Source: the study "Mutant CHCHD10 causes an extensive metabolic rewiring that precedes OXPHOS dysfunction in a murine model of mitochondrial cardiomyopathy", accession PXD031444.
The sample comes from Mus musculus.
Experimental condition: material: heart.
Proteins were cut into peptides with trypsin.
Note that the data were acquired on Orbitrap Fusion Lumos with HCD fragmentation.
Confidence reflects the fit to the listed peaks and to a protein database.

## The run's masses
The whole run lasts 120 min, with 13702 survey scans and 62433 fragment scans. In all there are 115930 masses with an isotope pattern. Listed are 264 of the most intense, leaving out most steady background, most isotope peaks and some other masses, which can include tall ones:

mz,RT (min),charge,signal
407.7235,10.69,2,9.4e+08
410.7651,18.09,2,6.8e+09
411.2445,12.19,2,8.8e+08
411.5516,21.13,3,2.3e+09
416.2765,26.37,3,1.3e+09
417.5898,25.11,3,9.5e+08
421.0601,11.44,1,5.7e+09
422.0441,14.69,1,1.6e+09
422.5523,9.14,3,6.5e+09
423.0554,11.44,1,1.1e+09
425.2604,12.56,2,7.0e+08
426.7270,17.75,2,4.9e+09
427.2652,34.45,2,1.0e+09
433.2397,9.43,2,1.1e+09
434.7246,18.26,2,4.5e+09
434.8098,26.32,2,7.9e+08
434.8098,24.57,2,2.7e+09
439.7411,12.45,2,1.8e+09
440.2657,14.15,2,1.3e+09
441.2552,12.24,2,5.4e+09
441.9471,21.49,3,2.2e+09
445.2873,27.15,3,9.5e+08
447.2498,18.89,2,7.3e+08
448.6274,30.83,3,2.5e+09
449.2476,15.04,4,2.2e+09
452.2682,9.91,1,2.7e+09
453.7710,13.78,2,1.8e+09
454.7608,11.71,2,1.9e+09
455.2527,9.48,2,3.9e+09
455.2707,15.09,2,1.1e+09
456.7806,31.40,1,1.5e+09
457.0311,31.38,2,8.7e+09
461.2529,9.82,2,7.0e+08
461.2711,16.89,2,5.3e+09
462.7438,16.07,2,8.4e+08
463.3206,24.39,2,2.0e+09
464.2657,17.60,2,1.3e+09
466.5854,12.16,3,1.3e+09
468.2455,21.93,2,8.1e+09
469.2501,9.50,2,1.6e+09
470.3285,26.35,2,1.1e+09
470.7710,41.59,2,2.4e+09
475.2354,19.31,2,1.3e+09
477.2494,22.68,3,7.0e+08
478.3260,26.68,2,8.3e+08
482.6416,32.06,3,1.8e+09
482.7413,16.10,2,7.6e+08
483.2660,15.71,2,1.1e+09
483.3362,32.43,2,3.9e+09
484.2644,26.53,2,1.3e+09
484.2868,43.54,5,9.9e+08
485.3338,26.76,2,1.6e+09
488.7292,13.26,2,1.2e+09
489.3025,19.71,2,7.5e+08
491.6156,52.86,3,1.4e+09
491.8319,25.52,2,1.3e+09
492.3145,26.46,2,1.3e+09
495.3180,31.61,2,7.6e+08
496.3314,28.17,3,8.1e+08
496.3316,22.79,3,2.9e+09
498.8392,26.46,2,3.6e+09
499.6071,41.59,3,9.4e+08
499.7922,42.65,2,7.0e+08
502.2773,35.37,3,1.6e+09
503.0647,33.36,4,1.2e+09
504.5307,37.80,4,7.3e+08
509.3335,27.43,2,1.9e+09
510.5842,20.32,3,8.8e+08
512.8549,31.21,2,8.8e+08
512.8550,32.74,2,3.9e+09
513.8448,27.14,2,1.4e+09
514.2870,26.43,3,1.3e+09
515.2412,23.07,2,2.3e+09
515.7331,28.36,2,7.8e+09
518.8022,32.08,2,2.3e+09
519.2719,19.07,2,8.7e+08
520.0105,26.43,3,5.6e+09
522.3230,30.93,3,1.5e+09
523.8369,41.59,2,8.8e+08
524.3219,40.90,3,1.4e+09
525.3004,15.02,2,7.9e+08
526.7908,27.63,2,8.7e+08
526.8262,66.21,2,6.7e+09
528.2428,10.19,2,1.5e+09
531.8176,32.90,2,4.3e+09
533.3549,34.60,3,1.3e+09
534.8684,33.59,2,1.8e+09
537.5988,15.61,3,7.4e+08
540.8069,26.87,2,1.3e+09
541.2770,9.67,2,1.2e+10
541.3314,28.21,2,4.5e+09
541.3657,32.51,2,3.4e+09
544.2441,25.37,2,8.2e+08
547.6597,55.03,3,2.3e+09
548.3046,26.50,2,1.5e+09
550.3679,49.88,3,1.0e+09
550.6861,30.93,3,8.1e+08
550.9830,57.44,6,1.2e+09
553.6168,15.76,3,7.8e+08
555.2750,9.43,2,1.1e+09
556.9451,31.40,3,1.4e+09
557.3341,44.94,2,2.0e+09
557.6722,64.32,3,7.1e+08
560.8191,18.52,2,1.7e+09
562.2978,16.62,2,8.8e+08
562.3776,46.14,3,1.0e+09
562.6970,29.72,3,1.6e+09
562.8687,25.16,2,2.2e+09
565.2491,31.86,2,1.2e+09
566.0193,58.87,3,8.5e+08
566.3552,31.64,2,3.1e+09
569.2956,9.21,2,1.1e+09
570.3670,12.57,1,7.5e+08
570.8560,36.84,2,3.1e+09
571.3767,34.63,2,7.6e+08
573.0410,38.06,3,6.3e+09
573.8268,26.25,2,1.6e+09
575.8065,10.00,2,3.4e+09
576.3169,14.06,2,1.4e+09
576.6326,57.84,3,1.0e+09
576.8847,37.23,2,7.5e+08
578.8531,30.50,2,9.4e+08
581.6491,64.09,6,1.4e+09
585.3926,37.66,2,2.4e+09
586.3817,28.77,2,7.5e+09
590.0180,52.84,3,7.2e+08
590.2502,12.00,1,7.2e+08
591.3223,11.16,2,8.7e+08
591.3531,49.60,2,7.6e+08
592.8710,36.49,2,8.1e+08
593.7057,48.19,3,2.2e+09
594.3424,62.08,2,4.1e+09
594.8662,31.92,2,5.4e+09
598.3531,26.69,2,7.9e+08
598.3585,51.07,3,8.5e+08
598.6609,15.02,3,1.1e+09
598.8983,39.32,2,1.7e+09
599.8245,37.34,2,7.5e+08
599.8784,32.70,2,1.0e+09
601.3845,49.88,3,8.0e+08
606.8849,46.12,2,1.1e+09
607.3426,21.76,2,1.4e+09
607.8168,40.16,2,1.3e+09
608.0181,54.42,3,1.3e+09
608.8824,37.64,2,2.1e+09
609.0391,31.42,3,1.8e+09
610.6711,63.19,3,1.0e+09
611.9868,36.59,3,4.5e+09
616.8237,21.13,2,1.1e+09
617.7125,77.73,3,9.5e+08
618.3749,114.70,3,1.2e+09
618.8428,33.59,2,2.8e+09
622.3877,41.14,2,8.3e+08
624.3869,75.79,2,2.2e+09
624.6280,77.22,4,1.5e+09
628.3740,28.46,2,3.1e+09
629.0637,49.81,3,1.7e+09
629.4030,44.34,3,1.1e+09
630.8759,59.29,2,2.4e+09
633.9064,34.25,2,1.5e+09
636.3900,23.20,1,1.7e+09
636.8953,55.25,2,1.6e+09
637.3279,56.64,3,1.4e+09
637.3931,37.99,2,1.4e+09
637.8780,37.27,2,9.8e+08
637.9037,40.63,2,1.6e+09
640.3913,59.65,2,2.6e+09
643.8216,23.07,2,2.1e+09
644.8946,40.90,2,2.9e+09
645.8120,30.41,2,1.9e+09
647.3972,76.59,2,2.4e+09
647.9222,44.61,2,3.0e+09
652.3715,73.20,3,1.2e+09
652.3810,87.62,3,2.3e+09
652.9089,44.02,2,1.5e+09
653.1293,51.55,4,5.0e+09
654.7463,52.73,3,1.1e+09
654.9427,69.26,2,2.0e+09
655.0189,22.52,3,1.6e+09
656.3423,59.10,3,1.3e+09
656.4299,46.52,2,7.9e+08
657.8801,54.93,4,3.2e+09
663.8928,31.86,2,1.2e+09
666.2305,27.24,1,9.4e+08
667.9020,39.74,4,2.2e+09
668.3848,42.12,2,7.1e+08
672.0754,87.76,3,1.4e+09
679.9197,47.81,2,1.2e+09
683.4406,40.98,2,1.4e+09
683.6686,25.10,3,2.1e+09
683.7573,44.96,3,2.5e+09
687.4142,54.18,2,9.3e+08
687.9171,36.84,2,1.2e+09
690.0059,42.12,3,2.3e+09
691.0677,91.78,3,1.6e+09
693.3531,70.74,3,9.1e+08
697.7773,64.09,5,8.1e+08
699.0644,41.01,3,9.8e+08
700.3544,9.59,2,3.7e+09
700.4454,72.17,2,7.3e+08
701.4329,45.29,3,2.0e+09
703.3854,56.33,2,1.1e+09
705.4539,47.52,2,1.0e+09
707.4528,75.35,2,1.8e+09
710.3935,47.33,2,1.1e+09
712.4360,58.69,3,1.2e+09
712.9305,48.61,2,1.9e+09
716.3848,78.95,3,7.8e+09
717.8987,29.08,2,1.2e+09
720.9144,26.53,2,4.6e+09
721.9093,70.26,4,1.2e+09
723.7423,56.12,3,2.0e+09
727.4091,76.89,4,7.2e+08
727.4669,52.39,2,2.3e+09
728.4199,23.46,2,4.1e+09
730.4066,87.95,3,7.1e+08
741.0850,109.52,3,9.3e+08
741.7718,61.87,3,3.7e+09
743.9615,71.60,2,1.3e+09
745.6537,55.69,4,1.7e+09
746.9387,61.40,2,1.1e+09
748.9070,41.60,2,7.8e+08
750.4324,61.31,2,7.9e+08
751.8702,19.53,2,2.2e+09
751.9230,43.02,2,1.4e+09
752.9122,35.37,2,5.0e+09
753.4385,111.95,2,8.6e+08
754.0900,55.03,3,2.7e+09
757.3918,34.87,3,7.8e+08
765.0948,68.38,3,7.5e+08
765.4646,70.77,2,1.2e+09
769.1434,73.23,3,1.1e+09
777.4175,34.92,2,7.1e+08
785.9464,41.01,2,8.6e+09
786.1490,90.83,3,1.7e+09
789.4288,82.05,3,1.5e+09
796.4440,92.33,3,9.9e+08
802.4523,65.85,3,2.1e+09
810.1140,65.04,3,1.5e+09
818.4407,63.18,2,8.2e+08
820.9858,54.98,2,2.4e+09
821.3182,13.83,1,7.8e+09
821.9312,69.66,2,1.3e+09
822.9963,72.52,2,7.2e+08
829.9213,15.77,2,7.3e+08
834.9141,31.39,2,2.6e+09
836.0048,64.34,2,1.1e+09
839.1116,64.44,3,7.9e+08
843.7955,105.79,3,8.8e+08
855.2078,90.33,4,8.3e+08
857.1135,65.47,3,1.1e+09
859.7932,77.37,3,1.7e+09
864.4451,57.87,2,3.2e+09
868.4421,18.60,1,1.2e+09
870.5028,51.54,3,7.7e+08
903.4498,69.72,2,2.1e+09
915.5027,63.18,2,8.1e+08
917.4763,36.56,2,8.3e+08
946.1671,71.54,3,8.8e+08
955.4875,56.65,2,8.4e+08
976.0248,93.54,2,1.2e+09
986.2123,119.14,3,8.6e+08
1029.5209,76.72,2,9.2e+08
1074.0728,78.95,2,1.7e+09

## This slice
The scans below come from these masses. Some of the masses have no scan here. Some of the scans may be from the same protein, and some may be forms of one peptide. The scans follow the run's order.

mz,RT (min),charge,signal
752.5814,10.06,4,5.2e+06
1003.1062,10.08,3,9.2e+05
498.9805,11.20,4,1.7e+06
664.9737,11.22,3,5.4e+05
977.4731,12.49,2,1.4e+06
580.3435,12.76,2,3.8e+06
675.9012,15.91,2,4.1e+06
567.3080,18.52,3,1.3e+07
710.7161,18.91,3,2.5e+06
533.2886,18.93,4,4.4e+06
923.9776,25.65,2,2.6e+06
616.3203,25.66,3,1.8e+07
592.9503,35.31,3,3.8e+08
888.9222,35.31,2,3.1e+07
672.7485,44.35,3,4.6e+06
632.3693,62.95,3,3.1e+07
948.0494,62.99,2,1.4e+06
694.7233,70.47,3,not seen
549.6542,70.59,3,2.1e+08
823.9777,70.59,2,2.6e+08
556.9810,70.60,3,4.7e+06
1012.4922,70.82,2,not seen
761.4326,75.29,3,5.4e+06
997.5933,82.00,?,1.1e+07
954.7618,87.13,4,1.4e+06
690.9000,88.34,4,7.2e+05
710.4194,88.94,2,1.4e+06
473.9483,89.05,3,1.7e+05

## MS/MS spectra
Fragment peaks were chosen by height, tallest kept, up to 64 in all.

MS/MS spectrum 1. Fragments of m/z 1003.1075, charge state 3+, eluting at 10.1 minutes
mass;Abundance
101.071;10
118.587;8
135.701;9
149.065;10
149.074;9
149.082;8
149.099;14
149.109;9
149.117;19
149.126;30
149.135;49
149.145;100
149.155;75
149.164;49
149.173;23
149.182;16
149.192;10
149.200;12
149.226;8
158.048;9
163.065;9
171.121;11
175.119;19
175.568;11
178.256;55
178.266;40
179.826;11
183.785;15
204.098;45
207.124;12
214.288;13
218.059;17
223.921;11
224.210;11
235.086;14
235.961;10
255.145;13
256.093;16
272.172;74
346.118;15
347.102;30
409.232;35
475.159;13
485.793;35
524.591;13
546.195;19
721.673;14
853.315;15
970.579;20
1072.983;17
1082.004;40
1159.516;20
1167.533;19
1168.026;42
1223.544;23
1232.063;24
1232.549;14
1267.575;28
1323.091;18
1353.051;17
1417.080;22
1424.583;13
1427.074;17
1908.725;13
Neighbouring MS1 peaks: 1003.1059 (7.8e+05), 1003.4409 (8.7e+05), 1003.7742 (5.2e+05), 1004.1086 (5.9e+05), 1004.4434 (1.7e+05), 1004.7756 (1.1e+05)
Potential peptides: {"[+42.0106]-SGC[+57.0215]QAQGDC[+57.0215]C[+57.0215]SRPC[+57.0215]GAQDK[+304.2071]EHPR": "strong"}
Source protein: Methylthioribulose-1-phosphate dehydratase (Apip, Q9WVQ5)
Annotated peaks: 272.172 is y2 | 1168.026 is y17²⁺ isotope | 409.232 is y3 | 485.793 is y5²⁺ | 347.102 is b3 | 1417.080 is b22²⁺ | 970.579 is y5 | 175.119 is y1 | 546.195 is b5 | 1167.533 is y17²⁺ | 1072.983 is y15-NH3²⁺ | 346.118 is internal-GC[+57.0215]Q | 255.145 is y2-NH3 | 475.159 is b4 | 101.071 is imm. Q

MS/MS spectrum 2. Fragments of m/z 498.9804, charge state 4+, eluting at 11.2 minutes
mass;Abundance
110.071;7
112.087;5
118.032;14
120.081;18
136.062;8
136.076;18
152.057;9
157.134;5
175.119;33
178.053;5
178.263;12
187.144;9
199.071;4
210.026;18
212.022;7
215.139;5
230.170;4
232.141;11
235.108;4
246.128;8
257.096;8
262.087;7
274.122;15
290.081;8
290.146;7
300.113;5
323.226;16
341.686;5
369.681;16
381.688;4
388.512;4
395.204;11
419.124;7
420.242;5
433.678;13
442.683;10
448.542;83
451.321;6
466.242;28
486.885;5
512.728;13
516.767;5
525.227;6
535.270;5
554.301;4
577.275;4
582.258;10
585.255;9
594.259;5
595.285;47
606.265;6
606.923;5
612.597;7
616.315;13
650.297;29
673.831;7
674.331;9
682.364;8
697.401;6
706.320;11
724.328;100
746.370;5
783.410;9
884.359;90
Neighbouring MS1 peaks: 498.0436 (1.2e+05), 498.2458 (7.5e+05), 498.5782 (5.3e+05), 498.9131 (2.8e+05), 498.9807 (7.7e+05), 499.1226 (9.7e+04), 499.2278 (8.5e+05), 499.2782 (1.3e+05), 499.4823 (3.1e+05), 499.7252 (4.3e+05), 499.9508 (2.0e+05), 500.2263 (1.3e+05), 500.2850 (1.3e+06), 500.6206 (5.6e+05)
Potential peptides: {"[+304.2071]-DDDYRGGGDRYEDR": "very strong"}
Source protein: Eukaryotic translation initiation factor 4B (Eif4b, Q8BGD9)
Annotated peaks: 448.542 is y11³⁺ | 175.119 is y1 | 650.297 is b3 | 136.076 is imm. Y | 369.681 is y5²⁺ | 512.728 is y9²⁺ | 582.258 is y4 | 290.146 is y2 | 525.227 is y13³⁺ | 420.242 is b1 | 112.087 is imm. R-NH3 | 535.270 is b2 | 486.885 is y12³⁺

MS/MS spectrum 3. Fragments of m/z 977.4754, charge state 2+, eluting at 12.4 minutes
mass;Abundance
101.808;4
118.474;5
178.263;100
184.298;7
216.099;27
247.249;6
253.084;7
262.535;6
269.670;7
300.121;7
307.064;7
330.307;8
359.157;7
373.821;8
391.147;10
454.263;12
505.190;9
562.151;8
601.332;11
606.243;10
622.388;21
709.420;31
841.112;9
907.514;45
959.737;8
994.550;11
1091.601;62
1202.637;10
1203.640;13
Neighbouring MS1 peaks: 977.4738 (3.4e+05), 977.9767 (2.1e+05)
Potential peptides: {"SQSSDTEQPSPTSGGGK[+304.2071]": "very strong"}
Source protein: Eukaryotic translation initiation factor 4B (Eif4b, Q8BGD9)
Annotated peaks: 1091.601 is y9 | 907.514 is y7 | 709.420 is y5 | 216.099 is b2 | 622.388 is y4 | 1203.640 is y10-NH3 isotope | 601.332 is y10-H2O²⁺ | 994.550 is y8 | 391.147 is internal-SSDT | 1202.637 is y10-NH3 | 606.243 is b6 | 505.190 is b5 | 359.157 is internal-TEQ

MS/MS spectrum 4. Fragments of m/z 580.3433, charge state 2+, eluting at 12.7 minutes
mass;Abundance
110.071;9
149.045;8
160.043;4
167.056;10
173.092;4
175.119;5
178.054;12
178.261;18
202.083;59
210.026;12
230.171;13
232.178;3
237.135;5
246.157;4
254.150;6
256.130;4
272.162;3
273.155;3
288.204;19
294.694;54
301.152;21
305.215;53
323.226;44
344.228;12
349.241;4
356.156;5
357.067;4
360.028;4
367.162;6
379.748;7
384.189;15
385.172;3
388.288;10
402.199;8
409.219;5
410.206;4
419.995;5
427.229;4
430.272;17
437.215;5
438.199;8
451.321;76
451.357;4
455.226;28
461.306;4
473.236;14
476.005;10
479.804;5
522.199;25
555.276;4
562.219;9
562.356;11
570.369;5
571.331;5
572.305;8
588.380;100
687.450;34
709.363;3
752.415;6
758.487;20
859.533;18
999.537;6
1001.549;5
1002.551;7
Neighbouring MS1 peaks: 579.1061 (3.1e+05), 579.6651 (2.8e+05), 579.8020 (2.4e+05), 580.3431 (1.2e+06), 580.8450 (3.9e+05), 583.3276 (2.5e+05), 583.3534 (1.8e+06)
Potential peptides: {"SNVTAVHK[+304.2071]": "very strong"}
Source protein: Isocitrate dehydrogenase [NAD] subunit alpha, mitochondrial (Idh3a, Q9D6R2)
Annotated peaks: 588.380 is y2 | 451.321 is y1 | 202.083 is b2 | 305.215 is cleaved tag | 687.450 is y3 | 455.226 is b5-H2O | 301.152 is b3 | 758.487 is y4 | 859.533 is y5 | 430.272 is y5²⁺ | 384.189 is b4-H2O | 473.236 is b5 | 110.071 is imm. H | 402.199 is b4 | 572.305 is b6 | 379.748 is y4²⁺ | 254.150 is internal-VTA-H2O | 570.369 is y2-H2O | 479.804 is y6²⁺ | 409.219 is internal-TAVH | 237.135 is internal-VH | 173.092 is internal-TA | 555.276 is b6-NH3 | 273.155 is a3 | 385.172 is b4-NH3 | 709.363 is b7 | 272.162 is internal-VTA

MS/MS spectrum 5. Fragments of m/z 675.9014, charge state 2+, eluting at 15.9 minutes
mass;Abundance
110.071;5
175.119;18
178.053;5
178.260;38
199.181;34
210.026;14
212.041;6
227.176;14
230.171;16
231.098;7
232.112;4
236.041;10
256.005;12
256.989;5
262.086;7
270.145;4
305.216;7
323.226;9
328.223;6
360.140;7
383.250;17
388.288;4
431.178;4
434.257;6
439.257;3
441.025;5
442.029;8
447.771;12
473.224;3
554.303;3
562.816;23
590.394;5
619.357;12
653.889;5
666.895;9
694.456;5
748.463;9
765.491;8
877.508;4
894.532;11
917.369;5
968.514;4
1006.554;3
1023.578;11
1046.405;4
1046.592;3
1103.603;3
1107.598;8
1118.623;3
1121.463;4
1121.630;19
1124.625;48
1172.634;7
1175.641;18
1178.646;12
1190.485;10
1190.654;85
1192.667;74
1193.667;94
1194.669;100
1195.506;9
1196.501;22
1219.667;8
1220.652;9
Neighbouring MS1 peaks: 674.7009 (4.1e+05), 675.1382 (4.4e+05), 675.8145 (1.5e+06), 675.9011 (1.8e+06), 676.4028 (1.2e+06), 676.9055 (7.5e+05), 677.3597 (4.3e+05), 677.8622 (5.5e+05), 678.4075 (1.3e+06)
Potential peptides: {"LITEEASK[+304.2071]R": "very strong"}
Source protein: Isocitrate dehydrogenase [NAD] subunit alpha, mitochondrial (Idh3a, Q9D6R2)
Annotated peaks: 1124.625 is y7 | 199.181 is a2 | 562.816 is y7²⁺ | 175.119 is y1 | 383.250 is y4²⁺ | 227.176 is b2 | 447.771 is y5²⁺ | 619.357 is y8²⁺ | 1023.578 is y6 | 894.532 is y5 | 666.895 is p-H2O²⁺ | 748.463 is y4-NH3 | 1107.598 is y7-NH3 | 765.491 is y4 | 360.140 is internal-TEE | 305.216 is cleaved tag | 328.223 is b3 | 694.456 is y3 | 590.394 is y2-NH3 | 877.508 is y5-NH3 | 431.178 is internal-TEEA | 439.257 is b4-H2O | 473.224 is internal-ITEE | 554.303 is y7-NH3²⁺ | 1006.554 is y6-NH3

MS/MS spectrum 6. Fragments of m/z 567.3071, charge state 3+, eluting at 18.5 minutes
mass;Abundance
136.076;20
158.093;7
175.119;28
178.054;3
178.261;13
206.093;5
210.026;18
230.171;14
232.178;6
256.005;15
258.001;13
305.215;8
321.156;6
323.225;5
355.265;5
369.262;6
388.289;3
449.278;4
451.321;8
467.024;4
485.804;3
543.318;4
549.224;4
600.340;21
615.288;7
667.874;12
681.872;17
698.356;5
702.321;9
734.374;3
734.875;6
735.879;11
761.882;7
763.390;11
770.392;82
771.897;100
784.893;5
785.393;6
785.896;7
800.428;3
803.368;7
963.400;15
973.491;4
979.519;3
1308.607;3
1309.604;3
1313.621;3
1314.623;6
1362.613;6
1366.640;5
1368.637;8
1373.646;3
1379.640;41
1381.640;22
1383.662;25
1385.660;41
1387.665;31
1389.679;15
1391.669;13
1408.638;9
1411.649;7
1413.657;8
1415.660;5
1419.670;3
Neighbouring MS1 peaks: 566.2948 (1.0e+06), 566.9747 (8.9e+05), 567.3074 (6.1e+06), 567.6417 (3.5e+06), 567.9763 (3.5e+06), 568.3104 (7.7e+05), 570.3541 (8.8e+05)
Potential peptides: {"[+304.2071]-K[+304.2071]C[+57.0215]TSGGYYR": "very strong"}
Source protein: Methylthioribulose-1-phosphate dehydratase (Apip, Q9WVQ5)
Annotated peaks: 175.119 is y1 | 600.340 is b6²⁺ | 136.076 is imm. Y | 681.872 is b7²⁺ | 963.400 is y8 | 702.321 is y6 | 305.215 is cleaved tag | 803.368 is y7 | 158.093 is y1-NH3 | 615.288 is y5 | 321.156 is y2-NH3 | 369.262 is b1²⁺ | 449.278 is b2²⁺ | 543.318 is b4²⁺

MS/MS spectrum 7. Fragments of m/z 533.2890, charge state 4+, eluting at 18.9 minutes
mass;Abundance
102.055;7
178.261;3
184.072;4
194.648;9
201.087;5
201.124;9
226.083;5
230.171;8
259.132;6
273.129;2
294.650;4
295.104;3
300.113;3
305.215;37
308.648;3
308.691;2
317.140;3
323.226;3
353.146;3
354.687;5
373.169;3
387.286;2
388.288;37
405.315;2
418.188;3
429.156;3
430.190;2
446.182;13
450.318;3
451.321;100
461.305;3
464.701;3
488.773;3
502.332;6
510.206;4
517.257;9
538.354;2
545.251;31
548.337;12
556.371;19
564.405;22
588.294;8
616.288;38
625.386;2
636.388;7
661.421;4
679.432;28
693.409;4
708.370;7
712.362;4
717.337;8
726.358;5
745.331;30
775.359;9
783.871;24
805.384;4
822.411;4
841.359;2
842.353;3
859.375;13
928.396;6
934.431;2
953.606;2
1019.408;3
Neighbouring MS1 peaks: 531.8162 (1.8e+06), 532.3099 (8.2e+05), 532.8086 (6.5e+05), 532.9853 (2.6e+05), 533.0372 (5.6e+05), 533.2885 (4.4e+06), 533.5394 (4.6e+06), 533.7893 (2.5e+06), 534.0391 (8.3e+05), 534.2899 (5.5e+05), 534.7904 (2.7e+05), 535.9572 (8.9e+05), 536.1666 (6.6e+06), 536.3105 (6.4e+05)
Potential peptides: {"C[+57.0215]REVAENC[+57.0215]K[+304.2071]DIK[+304.2071]": "very strong"}
Source protein: Isocitrate dehydrogenase [NAD] subunit alpha, mitochondrial (Idh3a, Q9D6R2)
Annotated peaks: 451.321 is y1 | 616.288 is b5 | 305.215 is cleaved tag | 545.251 is b4 | 745.331 is b6 | 679.432 is y3 | 783.871 is b10²⁺ | 564.405 is y2 | 556.371 is y4²⁺ | 446.182 is b3 | 859.375 is b7 | 548.337 is internal-K[+304.2071]D | 775.359 is b10-NH3²⁺ | 517.257 is a4 | 588.294 is a5 | 717.337 is a6 | 708.370 is internal-C[+57.0215]K[+304.2071]D | 636.388 is y5²⁺ | 102.055 is imm. E | 201.087 is internal-AE | 726.358 is b9²⁺ | 693.409 is y6²⁺ | 510.206 is b8²⁺ | 822.411 is internal-NC[+57.0215]K[+304.2071]D | 661.421 is y3-H2O | 317.140 is b2 | 1019.408 is b8 | 300.113 is b2-NH3 | 308.648 is b5²⁺ | 373.169 is b6²⁺ | 418.188 is a3 | 429.156 is b3-NH3 | 842.353 is b7-NH3 | 273.129 is b4²⁺ | 841.359 is b7-H2O | 430.190 is b7²⁺

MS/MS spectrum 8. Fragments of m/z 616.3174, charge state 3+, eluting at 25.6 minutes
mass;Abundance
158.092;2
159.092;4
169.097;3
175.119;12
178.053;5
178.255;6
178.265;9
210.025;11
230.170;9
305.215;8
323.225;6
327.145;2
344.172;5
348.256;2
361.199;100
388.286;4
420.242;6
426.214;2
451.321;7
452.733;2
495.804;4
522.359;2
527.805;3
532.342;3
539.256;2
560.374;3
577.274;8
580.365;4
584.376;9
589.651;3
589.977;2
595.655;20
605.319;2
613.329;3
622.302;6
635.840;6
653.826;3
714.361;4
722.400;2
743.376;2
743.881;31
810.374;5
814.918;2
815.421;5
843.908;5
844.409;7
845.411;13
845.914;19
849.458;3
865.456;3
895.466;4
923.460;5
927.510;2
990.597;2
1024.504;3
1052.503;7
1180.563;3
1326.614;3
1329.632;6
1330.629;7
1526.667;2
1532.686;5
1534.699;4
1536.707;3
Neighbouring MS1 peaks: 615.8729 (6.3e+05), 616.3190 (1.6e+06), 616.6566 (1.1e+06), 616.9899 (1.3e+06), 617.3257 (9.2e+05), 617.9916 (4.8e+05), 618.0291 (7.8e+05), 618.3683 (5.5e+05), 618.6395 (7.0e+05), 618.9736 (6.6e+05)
Potential peptides: {"[+304.2071]-DSDK[+304.2071]TDTDWR": "strong"}
Source protein: Eukaryotic translation initiation factor 4B (Eif4b, Q8BGD9)
Annotated peaks: 361.199 is y2 | 743.881 is b8²⁺ | 175.119 is y1 | 305.215 is cleaved tag | 577.274 is y4 | 635.840 is b6²⁺ | 622.302 is b3 | 420.242 is b1 | 344.172 is y2-NH3 | 714.361 is y9²⁺ | 159.092 is imm. W | 527.805 is b4²⁺ | 613.329 is y7²⁺ | 158.092 is y1-NH3

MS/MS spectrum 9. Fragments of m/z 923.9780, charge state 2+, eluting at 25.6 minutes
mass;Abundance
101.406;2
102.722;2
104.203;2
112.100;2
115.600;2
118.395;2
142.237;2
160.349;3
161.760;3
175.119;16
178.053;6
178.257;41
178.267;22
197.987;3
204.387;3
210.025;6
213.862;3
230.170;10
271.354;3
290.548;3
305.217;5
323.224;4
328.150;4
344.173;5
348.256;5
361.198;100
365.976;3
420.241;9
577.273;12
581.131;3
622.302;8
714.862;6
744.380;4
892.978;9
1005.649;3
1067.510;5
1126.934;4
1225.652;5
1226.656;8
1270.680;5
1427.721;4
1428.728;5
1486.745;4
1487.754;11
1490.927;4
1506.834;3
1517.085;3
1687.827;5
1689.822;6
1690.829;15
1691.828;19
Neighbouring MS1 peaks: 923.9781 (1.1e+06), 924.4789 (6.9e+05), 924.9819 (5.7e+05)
Same neutral mass as scan 8, in a different charge state and at about the same time. The peaks in common include that scan's b1, b3, y1, y2 and y4.
Potential peptides: {"[+304.2071]-DSDK[+304.2071]TDTDWR": "very strong"}
Source protein: Eukaryotic translation initiation factor 4B (Eif4b, Q8BGD9)
Annotated peaks: 361.198 is y2 | 175.119 is y1 | 577.273 is y4 | 420.241 is b1 | 622.302 is b3 | 305.217 is cleaved tag | 1270.680 is b6 | 1428.728 is y9 isotope | 344.173 is y2-NH3 | 1225.652 is y7 | 1427.721 is y9 | 1486.745 is b8

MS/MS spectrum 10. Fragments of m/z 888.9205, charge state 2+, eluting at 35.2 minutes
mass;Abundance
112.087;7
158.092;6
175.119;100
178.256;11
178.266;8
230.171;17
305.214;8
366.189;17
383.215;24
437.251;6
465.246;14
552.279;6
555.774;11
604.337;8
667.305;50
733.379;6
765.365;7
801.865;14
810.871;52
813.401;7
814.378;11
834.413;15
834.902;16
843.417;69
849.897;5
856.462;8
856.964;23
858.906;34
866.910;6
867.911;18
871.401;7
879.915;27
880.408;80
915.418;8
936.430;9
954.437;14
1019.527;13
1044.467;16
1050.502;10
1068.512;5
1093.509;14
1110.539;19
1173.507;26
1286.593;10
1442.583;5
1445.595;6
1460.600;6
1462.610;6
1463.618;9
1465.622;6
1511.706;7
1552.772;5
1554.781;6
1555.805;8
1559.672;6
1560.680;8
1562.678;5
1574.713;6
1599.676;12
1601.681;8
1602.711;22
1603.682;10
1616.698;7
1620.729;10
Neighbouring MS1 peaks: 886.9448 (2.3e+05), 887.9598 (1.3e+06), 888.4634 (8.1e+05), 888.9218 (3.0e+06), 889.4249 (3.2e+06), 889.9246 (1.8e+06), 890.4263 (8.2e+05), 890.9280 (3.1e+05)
Potential peptides: {"[+304.2071]-C[+57.0215]SDFTEEIC[+57.0215]RR": "very strong"}
Source protein: Isocitrate dehydrogenase [NAD] subunit alpha, mitochondrial (Idh3a, Q9D6R2)
Annotated peaks: 175.119 is y1 | 880.408 is p-NH3²⁺ | 667.305 is b3 | 879.915 is p-H2O²⁺ | 1173.507 is b7 | 1602.711 is b10 | 1110.539 is y8 | 1044.467 is b6 | 465.246 is b1 | 801.865 is b10²⁺ | 1093.509 is y8-NH3 | 814.378 is b4 | 555.774 is y8²⁺ | 1286.593 is b8 | 305.214 is cleaved tag | 604.337 is y4 | 915.418 is b5 | 112.087 is imm. R-NH3 | 733.379 is y5 | 158.092 is y1-NH3 | 437.251 is a1 | 552.279 is b2

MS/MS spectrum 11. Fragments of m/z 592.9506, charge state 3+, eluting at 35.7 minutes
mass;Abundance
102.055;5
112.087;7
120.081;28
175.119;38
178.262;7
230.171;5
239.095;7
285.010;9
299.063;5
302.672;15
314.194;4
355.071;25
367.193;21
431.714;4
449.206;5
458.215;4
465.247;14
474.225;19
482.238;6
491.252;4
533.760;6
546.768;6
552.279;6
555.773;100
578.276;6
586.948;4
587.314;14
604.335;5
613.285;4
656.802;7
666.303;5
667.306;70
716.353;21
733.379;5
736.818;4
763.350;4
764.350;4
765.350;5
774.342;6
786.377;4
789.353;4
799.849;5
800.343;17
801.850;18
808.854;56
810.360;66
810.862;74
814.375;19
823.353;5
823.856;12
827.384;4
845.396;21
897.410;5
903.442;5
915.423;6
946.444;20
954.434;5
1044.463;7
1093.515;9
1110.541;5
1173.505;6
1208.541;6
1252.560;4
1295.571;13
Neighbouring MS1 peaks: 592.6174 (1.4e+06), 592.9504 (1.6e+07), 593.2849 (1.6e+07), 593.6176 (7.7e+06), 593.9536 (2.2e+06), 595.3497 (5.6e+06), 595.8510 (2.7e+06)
The same neutral mass as scan 10, at another charge and at about the same time. Shared peaks include scan 10's b5, b6, b7, y1, y4, y5, y8 and y8²⁺.
Potential peptides: {"[+304.2071]-C[+57.0215]SDFTEEIC[+57.0215]RR": "very strong"}
Source protein: Isocitrate dehydrogenase [NAD] subunit alpha, mitochondrial (Idh3a, Q9D6R2)
Annotated peaks: 555.773 is y8²⁺ | 667.306 is b3 | 175.119 is y1 | 120.081 is imm. F | 845.396 is y6-NH3 | 716.353 is y5-NH3 | 367.193 is y5²⁺ | 946.444 is y7-NH3 | 474.225 is y3-NH3 | 814.375 is b4 | 302.672 is y4²⁺ | 587.314 is y4-NH3 | 465.247 is b1 | 1295.571 is y10-NH3 | 1093.515 is y8-NH3 | 112.087 is imm. R-NH3 | 656.802 is y10²⁺ | 1044.463 is b6 | 1173.505 is b7 | 915.423 is b5 | 552.279 is b2 | 482.238 is y7²⁺ | 546.768 is y8-H2O²⁺ | 1208.541 is y9-NH3 | 897.410 is b5-H2O | 604.335 is y4 | 102.055 is imm. E | 1110.541 is y8 | 733.379 is y5 | 586.948 is p-H2O³⁺ | 491.252 is y3 | 431.714 is y6²⁺ | 786.377 is a4 | 613.285 is y9²⁺ | 314.194 is y2-NH3

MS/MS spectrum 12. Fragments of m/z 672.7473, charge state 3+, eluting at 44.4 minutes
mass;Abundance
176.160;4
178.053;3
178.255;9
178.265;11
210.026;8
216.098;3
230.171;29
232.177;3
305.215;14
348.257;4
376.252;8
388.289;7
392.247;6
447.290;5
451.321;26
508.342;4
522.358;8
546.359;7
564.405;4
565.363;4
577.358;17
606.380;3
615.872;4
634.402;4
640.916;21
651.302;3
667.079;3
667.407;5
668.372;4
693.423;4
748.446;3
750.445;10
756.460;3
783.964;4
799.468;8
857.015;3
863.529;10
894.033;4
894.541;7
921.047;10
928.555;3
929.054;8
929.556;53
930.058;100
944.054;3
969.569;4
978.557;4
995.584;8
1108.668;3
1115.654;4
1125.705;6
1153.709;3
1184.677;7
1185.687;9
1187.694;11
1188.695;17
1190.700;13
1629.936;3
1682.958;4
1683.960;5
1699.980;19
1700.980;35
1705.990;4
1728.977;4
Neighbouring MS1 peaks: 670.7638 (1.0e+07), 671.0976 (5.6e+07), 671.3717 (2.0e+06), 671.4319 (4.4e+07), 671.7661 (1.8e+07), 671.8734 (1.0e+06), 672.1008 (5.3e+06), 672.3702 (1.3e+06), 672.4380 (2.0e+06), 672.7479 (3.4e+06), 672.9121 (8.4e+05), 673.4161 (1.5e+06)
Potential peptides: {"[+304.2071]-SLTK[+304.2071]DLGGNAK[+304.2071]": "very strong"}
Source protein: Isocitrate dehydrogenase [NAD] subunit alpha, mitochondrial (Idh3a, Q9D6R2)
Annotated peaks: 451.321 is y1 | 577.358 is b5²⁺ | 305.215 is cleaved tag | 863.529 is y6 | 750.445 is y5 | 522.358 is y2 | 392.247 is b1 | 667.407 is p-NH3³⁺ isotope | 693.423 is y4 | 978.557 is y7 | 756.460 is y9²⁺ | 667.079 is p-NH3³⁺ | 606.380 is b3 | 1153.709 is b5

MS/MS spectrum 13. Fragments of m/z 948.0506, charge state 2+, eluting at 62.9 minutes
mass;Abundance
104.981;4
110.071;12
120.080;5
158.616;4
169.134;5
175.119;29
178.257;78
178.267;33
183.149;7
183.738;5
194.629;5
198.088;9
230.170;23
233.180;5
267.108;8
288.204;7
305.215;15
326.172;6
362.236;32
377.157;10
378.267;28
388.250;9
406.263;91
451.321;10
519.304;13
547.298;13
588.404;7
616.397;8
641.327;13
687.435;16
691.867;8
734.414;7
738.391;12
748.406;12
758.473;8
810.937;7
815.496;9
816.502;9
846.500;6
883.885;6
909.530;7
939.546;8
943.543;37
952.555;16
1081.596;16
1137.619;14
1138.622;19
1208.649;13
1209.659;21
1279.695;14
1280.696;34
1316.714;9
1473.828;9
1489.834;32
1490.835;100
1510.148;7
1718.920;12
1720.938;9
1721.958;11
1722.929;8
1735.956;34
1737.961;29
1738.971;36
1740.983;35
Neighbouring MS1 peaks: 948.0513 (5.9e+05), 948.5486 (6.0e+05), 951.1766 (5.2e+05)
Potential peptides: {"[+304.2071]-TPIAAGHPSMNLLLR": "very strong"}
Source protein: Isocitrate dehydrogenase [NAD] subunit alpha, mitochondrial (Idh3a, Q9D6R2)
Annotated peaks: 406.263 is b1 | 943.543 is y8 | 1489.834 is y14 | 175.119 is y1 | 378.267 is a1 | 1138.622 is y10 isotope | 687.435 is b4 | 952.555 is b7 | 305.215 is cleaved tag | 1137.619 is y10 | 1279.695 is y12 | 1208.649 is y11 | 547.298 is internal-PIAAGH | 110.071 is imm. H | 815.496 is b6 | 758.473 is b5 | 616.397 is b3 | 588.404 is a3 | 288.204 is y2

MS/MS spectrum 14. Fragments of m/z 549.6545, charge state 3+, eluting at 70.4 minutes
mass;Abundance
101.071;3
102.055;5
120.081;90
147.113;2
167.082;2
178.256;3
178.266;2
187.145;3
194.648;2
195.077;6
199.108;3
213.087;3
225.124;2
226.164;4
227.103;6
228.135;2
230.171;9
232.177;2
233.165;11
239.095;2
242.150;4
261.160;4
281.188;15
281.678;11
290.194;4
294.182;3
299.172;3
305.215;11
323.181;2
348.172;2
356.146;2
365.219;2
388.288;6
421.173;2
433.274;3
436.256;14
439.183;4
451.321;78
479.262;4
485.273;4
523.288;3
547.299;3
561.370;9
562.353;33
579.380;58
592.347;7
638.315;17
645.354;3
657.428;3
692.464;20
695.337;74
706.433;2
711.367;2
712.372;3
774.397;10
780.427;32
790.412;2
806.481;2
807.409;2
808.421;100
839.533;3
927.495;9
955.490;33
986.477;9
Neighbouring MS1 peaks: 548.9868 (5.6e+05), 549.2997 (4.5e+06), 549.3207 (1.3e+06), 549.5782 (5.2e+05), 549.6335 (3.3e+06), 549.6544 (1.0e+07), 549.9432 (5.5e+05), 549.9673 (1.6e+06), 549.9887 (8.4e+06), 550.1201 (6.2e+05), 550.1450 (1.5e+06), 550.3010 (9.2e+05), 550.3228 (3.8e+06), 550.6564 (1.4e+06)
Potential peptides: {"[+304.2071]-MSDGLFLQK[+304.2071]": "very strong"}
Source protein: Isocitrate dehydrogenase [NAD] subunit alpha, mitochondrial (Idh3a, Q9D6R2)
Annotated peaks: 808.421 is b5 | 120.081 is imm. F | 451.321 is y1 | 695.337 is b4 | 579.380 is y2 | 562.353 is y2-NH3 | 955.490 is b6 | 780.427 is a5 | 692.464 is y3 | 638.315 is b3 | 436.256 is b1 | 305.215 is cleaved tag | 233.165 is internal-LF-CO | 281.678 is y2-NH3²⁺ | 927.495 is a6 | 561.370 is y2-H2O | 242.150 is internal-LQ | 261.160 is internal-LF | 290.194 is y2²⁺ | 226.164 is y1²⁺ | 523.288 is b2 | 101.071 is imm. Q | 839.533 is y4 | 790.412 is b5-H2O

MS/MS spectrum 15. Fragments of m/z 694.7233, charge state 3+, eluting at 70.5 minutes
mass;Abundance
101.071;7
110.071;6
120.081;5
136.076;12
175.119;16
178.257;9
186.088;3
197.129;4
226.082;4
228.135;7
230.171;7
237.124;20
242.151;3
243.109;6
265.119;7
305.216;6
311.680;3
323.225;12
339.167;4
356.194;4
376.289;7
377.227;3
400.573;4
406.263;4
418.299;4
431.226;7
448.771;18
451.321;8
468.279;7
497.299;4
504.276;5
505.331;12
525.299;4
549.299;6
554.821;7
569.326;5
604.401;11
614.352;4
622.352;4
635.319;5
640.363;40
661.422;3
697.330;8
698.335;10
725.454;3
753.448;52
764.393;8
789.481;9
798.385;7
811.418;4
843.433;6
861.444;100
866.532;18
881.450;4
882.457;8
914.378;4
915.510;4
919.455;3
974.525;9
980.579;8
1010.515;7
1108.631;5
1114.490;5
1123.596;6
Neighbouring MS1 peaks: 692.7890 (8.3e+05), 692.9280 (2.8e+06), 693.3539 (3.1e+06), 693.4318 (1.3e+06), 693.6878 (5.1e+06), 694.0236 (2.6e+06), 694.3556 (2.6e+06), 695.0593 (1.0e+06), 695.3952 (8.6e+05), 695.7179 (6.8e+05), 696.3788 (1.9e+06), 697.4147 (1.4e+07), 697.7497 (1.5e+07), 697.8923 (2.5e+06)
Potential peptides: {"[+304.2071]-YTAILNQIPSQSSSIR": "very strong"}
Source protein: Collagen alpha-1(XIV) chain (Col14a1, Q80X19)
Annotated peaks: 861.444 is y8 | 753.448 is b4 | 640.363 is b3 | 866.532 is b5 | 175.119 is y1 | 136.076 is imm. Y | 974.525 is y9 | 764.393 is y7 | 980.579 is b6 | 228.135 is internal-LN | 468.279 is b1 | 431.226 is y8²⁺ | 101.071 is imm. Q | 243.109 is internal-NQ | 305.216 is cleaved tag | 843.433 is y8-H2O | 549.299 is y5 | 1108.631 is b7 | 569.326 is b2 | 622.352 is b3-H2O | 356.194 is internal-LNQ | 725.454 is a4 | 242.151 is internal-QI

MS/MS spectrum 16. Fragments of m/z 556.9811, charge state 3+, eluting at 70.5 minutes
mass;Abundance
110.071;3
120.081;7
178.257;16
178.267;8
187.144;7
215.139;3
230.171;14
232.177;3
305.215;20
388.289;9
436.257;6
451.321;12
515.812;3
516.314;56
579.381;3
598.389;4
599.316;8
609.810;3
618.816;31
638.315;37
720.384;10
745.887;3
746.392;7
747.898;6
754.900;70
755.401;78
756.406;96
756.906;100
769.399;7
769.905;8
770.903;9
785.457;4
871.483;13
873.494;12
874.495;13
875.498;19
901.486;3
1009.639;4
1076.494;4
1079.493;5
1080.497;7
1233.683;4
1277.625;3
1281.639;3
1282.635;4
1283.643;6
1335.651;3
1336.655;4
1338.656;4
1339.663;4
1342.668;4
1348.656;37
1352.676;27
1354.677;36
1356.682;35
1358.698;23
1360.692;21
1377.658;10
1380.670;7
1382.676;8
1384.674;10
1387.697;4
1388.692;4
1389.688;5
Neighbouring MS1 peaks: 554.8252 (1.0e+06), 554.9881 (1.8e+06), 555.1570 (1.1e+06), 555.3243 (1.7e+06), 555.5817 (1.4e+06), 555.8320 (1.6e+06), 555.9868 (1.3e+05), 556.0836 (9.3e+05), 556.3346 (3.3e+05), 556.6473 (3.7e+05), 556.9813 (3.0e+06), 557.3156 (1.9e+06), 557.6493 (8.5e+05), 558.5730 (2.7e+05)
Potential peptides: none found

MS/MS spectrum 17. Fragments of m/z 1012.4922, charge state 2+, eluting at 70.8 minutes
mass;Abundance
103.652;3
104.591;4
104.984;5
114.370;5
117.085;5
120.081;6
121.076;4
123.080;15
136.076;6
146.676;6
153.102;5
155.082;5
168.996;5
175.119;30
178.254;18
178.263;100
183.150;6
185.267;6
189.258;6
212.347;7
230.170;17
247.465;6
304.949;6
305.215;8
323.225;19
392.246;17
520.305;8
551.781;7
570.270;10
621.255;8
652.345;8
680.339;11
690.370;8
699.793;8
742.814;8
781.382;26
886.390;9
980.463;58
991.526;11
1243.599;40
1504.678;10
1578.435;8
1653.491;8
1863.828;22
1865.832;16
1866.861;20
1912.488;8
Potential peptides: {"[+304.2071]-SQC[+57.0215]TPLFMNAYTMR": "very strong"}
Source protein: Methylthioribulose-1-phosphate dehydratase (Apip, Q9WVQ5)
Annotated peaks: 1243.599 is y10 | 175.119 is y1 | 781.382 is b4 | 392.246 is b1 | 991.526 is b6 | 680.339 is b3 | 570.270 is y4 | 1504.678 is y12 | 886.390 is y7 | 305.215 is cleaved tag | 652.345 is a3 | 520.305 is b2 | 120.081 is imm. F | 136.076 is imm. Y

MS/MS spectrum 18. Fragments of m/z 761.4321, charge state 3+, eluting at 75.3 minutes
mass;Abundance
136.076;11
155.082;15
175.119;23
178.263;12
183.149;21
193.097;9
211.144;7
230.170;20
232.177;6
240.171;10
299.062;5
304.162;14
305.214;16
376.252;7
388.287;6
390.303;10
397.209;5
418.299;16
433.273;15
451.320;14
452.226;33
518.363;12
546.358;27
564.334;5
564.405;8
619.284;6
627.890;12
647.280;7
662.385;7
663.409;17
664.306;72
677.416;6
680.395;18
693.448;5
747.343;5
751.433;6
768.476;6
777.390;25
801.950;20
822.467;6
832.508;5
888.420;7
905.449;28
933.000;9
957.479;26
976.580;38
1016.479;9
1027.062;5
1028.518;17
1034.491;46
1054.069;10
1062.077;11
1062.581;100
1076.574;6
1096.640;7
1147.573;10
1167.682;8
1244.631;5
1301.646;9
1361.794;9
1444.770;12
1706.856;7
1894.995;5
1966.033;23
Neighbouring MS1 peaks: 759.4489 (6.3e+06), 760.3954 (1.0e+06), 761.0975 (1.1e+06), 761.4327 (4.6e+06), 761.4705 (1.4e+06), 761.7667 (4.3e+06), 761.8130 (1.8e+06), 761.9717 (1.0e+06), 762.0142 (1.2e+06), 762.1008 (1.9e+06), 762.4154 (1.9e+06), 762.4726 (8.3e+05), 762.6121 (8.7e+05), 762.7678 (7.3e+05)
Potential peptides: {"[+304.2071]-IFDAAK[+304.2071]APIQWEER": "very strong"}
Source protein: Isocitrate dehydrogenase [NAD] subunit alpha, mitochondrial (Idh3a, Q9D6R2)
Annotated peaks: 957.479 is y7 | 175.119 is y1 | 801.950 is y11²⁺ | 680.395 is b3 | 1028.518 is y8 | 663.409 is b7²⁺ | 418.299 is b1 | 305.214 is cleaved tag | 304.162 is y2 | 627.890 is b6²⁺ | 390.303 is a1 | 933.000 is y13²⁺ | 662.385 is b3-H2O | 822.467 is b5 | 619.284 is y4 | 768.476 is b9²⁺ | 751.433 is b4 | 747.343 is y5 | 832.508 is b10²⁺

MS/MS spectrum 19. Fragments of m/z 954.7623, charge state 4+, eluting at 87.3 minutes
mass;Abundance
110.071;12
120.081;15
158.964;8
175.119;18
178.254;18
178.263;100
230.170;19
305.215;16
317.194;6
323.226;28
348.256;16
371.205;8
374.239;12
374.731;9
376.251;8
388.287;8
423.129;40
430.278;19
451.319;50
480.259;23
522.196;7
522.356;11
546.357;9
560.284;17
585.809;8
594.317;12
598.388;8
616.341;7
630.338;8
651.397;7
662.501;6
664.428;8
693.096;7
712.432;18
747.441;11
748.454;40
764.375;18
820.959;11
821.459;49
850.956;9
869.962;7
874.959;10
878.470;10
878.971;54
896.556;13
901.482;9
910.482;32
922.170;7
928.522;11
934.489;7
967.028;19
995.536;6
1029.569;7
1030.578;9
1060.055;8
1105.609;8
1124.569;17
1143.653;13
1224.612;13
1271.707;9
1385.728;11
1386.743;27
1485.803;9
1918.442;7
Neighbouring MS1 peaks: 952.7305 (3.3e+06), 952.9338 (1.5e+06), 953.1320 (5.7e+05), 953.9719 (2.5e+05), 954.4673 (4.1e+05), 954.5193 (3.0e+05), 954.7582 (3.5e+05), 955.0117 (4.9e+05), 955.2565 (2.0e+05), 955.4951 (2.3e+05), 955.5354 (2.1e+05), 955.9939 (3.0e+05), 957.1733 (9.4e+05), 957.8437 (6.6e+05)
Potential peptides: no peptide assigned

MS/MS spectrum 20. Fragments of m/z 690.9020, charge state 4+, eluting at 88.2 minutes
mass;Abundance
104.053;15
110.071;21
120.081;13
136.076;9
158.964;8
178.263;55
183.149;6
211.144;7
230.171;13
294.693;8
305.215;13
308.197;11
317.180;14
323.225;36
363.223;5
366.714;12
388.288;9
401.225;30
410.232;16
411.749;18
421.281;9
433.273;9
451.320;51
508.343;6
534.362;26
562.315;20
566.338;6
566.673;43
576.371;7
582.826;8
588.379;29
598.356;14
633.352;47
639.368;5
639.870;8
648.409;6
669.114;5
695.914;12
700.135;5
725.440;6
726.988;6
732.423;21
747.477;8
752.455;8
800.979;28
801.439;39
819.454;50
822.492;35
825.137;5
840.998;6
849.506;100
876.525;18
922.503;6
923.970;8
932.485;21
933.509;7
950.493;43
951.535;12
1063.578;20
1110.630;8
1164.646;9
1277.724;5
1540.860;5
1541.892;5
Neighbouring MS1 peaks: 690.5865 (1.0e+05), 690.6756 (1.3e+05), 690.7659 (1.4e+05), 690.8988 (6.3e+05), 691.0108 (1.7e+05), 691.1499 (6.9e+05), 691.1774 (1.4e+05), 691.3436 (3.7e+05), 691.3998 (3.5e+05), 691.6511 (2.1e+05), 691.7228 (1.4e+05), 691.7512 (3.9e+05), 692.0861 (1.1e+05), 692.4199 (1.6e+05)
Potential peptides: {"[+304.2071]-QEAVSMIPPLLLNVEPHHK[+304.2071]": "very strong"}
Source protein: RNA cytosine C(5)-methyltransferase NSUN2 (Nsun2, Q1HFZ0)
Annotated peaks: 849.506 is y12²⁺ | 451.320 is y1 | 819.454 is b5 | 633.352 is b3 | 566.673 is y12³⁺ | 950.493 is b6 | 801.439 is b5-H2O | 822.492 is y4 | 588.379 is y2 | 800.979 is y11²⁺ | 534.362 is internal-PPLLL | 732.423 is b4 | 932.485 is b6-H2O | 110.071 is imm. H | 1063.578 is b7 | 562.315 is b2 | 411.749 is y4²⁺ | 104.053 is imm. M | 305.215 is cleaved tag | 695.914 is y9²⁺ | 951.535 is y5 | 308.197 is internal-IPP | 1164.646 is y7 | 433.273 is b1 | 421.281 is internal-IPPL | 639.870 is y8²⁺ isotope | 752.455 is y10²⁺ | 294.693 is y2²⁺ | 582.826 is y7²⁺ | 211.144 is internal-IP | 648.409 is internal-PPLLLN | 183.149 is internal-IP-CO | 725.440 is y3 | 840.998 is y12-NH3²⁺ | 922.503 is a6 | 363.223 is y3²⁺ | 1277.724 is y8 | 639.368 is y8²⁺

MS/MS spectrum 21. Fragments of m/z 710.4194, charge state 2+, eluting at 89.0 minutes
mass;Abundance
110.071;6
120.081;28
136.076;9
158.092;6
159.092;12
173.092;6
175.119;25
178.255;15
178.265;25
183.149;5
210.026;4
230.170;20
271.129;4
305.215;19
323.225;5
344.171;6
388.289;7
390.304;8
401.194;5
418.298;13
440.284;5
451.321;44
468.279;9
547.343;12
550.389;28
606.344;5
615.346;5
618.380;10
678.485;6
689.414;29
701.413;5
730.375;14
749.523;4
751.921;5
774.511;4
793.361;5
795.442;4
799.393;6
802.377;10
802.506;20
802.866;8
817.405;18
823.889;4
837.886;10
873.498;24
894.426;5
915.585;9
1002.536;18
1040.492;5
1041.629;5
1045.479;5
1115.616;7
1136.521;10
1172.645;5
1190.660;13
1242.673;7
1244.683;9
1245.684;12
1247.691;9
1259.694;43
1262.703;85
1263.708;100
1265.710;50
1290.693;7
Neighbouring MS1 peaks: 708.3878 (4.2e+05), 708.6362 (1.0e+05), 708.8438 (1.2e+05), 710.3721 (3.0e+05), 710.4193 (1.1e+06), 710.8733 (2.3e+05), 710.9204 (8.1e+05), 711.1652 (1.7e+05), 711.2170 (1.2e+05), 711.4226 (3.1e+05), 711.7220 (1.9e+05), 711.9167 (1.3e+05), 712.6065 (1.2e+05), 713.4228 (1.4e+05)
Potential peptides: {"[+304.2071]-LEAAILSGWR": "very strong"}
Source protein: F-box only protein 4 (Fbxo4, Q8CHQ0)
Annotated peaks: 689.414 is b4 | 175.119 is y1 | 873.498 is y8 | 802.506 is b5 | 305.215 is cleaved tag | 1002.536 is y9 | 418.298 is b1 | 547.343 is b2 | 159.092 is imm. W | 618.380 is b3 | 915.585 is b6 | 390.304 is a1 | 158.092 is y1-NH3 | 344.171 is y2-NH3 | 701.413 is p-H2O²⁺ | 401.194 is y3-NH3 | 1041.629 is b8-H2O | 774.511 is a5

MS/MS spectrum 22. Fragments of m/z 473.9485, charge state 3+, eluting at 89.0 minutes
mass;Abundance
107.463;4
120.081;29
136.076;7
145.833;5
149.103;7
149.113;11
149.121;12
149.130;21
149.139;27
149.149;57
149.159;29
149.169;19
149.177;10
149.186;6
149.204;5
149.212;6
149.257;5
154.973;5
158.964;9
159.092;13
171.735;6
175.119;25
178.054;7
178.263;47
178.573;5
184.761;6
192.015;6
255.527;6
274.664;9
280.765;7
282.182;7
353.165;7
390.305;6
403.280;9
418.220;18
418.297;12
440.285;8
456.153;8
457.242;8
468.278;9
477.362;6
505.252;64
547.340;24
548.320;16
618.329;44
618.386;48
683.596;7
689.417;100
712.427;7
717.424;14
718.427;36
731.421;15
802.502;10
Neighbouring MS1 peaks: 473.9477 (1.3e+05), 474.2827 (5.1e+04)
Same neutral mass as scan 21, at another charge and at about the same time. The peaks in common include scan 21's b1, b2, b3, b4, b5 and y1.
Potential peptides: {"[+304.2071]-LEAAILSGWR": "very strong"}
Source protein: F-box only protein 4 (Fbxo4, Q8CHQ0)
Annotated peaks: 689.417 is b4 | 505.252 is y4 | 618.386 is b3 | 618.329 is y5 | 175.119 is y1 | 547.340 is b2 | 418.220 is y3 | 731.421 is y6 | 159.092 is imm. W | 418.297 is b1 | 802.502 is b5 | 468.278 is p-NH3³⁺ | 390.305 is a1

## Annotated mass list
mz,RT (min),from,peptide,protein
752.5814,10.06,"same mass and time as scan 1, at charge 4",[+42.0106]-SGC[+57.0215]QAQGDC[+57.0215]C[+57.0215]SRPC[+57.0215]GAQDK[+304.2071]EHPR,Apip
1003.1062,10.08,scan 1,[+42.0106]-SGC[+57.0215]QAQGDC[+57.0215]C[+57.0215]SRPC[+57.0215]GAQDK[+304.2071]EHPR,Apip
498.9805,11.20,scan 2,[+304.2071]-DDDYRGGGDRYEDR,Eif4b
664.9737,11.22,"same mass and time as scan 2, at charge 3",[+304.2071]-DDDYRGGGDRYEDR,Eif4b
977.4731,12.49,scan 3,SQSSDTEQPSPTSGGGK[+304.2071],Eif4b
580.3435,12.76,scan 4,SNVTAVHK[+304.2071],Idh3a
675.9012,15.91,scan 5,LITEEASK[+304.2071]R,Idh3a
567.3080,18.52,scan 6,[+304.2071]-K[+304.2071]C[+57.0215]TSGGYYR,Apip
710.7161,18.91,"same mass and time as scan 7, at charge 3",C[+57.0215]REVAENC[+57.0215]K[+304.2071]DIK[+304.2071],Idh3a
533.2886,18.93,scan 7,C[+57.0215]REVAENC[+57.0215]K[+304.2071]DIK[+304.2071],Idh3a
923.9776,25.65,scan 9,[+304.2071]-DSDK[+304.2071]TDTDWR,Eif4b
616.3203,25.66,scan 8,[+304.2071]-DSDK[+304.2071]TDTDWR,Eif4b
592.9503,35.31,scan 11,[+304.2071]-C[+57.0215]SDFTEEIC[+57.0215]RR,Idh3a
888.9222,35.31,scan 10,[+304.2071]-C[+57.0215]SDFTEEIC[+57.0215]RR,Idh3a
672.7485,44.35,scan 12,[+304.2071]-SLTK[+304.2071]DLGGNAK[+304.2071],Idh3a
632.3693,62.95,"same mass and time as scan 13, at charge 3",[+304.2071]-TPIAAGHPSMNLLLR,Idh3a
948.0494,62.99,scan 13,[+304.2071]-TPIAAGHPSMNLLLR,Idh3a
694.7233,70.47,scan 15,[+304.2071]-YTAILNQIPSQSSSIR,Col14a1
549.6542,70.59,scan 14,[+304.2071]-MSDGLFLQK[+304.2071],Idh3a
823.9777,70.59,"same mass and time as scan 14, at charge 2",[+304.2071]-MSDGLFLQK[+304.2071],Idh3a
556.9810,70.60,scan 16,unknown,-
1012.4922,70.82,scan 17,[+304.2071]-SQC[+57.0215]TPLFMNAYTMR,Apip
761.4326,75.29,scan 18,[+304.2071]-IFDAAK[+304.2071]APIQWEER,Idh3a
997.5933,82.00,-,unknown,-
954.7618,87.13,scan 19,unknown,-
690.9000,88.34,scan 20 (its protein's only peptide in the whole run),[+304.2071]-QEAVSMIPPLLLNVEPHHK[+304.2071],Nsun2 (rests on one peptide)
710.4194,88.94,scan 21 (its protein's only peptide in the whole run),[+304.2071]-LEAAILSGWR,Fbxo4 (rests on one peptide)
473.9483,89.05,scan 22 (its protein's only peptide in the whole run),[+304.2071]-LEAAILSGWR,Fbxo4 (rests on one peptide)

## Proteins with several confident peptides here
- Scans 1, 6 and 17: 3 peptides of Methylthioribulose-1-phosphate dehydratase (Apip, Q9WVQ5). These scans cover residues 2-24, 94-107 and 145-153 of its 241 residues.
- Scans 2, 3, 8 and 9: 3 peptides of Eukaryotic translation initiation factor 4B (Eif4b, Q8BGD9). These scans cover residues 191-200, 288-301 and 495-511 of its 611 residues.
- Scans 4, 5, 7, 10, 11, 12, 13, 14 and 18: 8 peptides of Isocitrate dehydrogenase [NAD] subunit alpha, mitochondrial (Idh3a, Q9D6R2). These scans cover residues 53-66, 101-115, 170-178, 193-200, 206-226 and 340-361 of its 366 residues.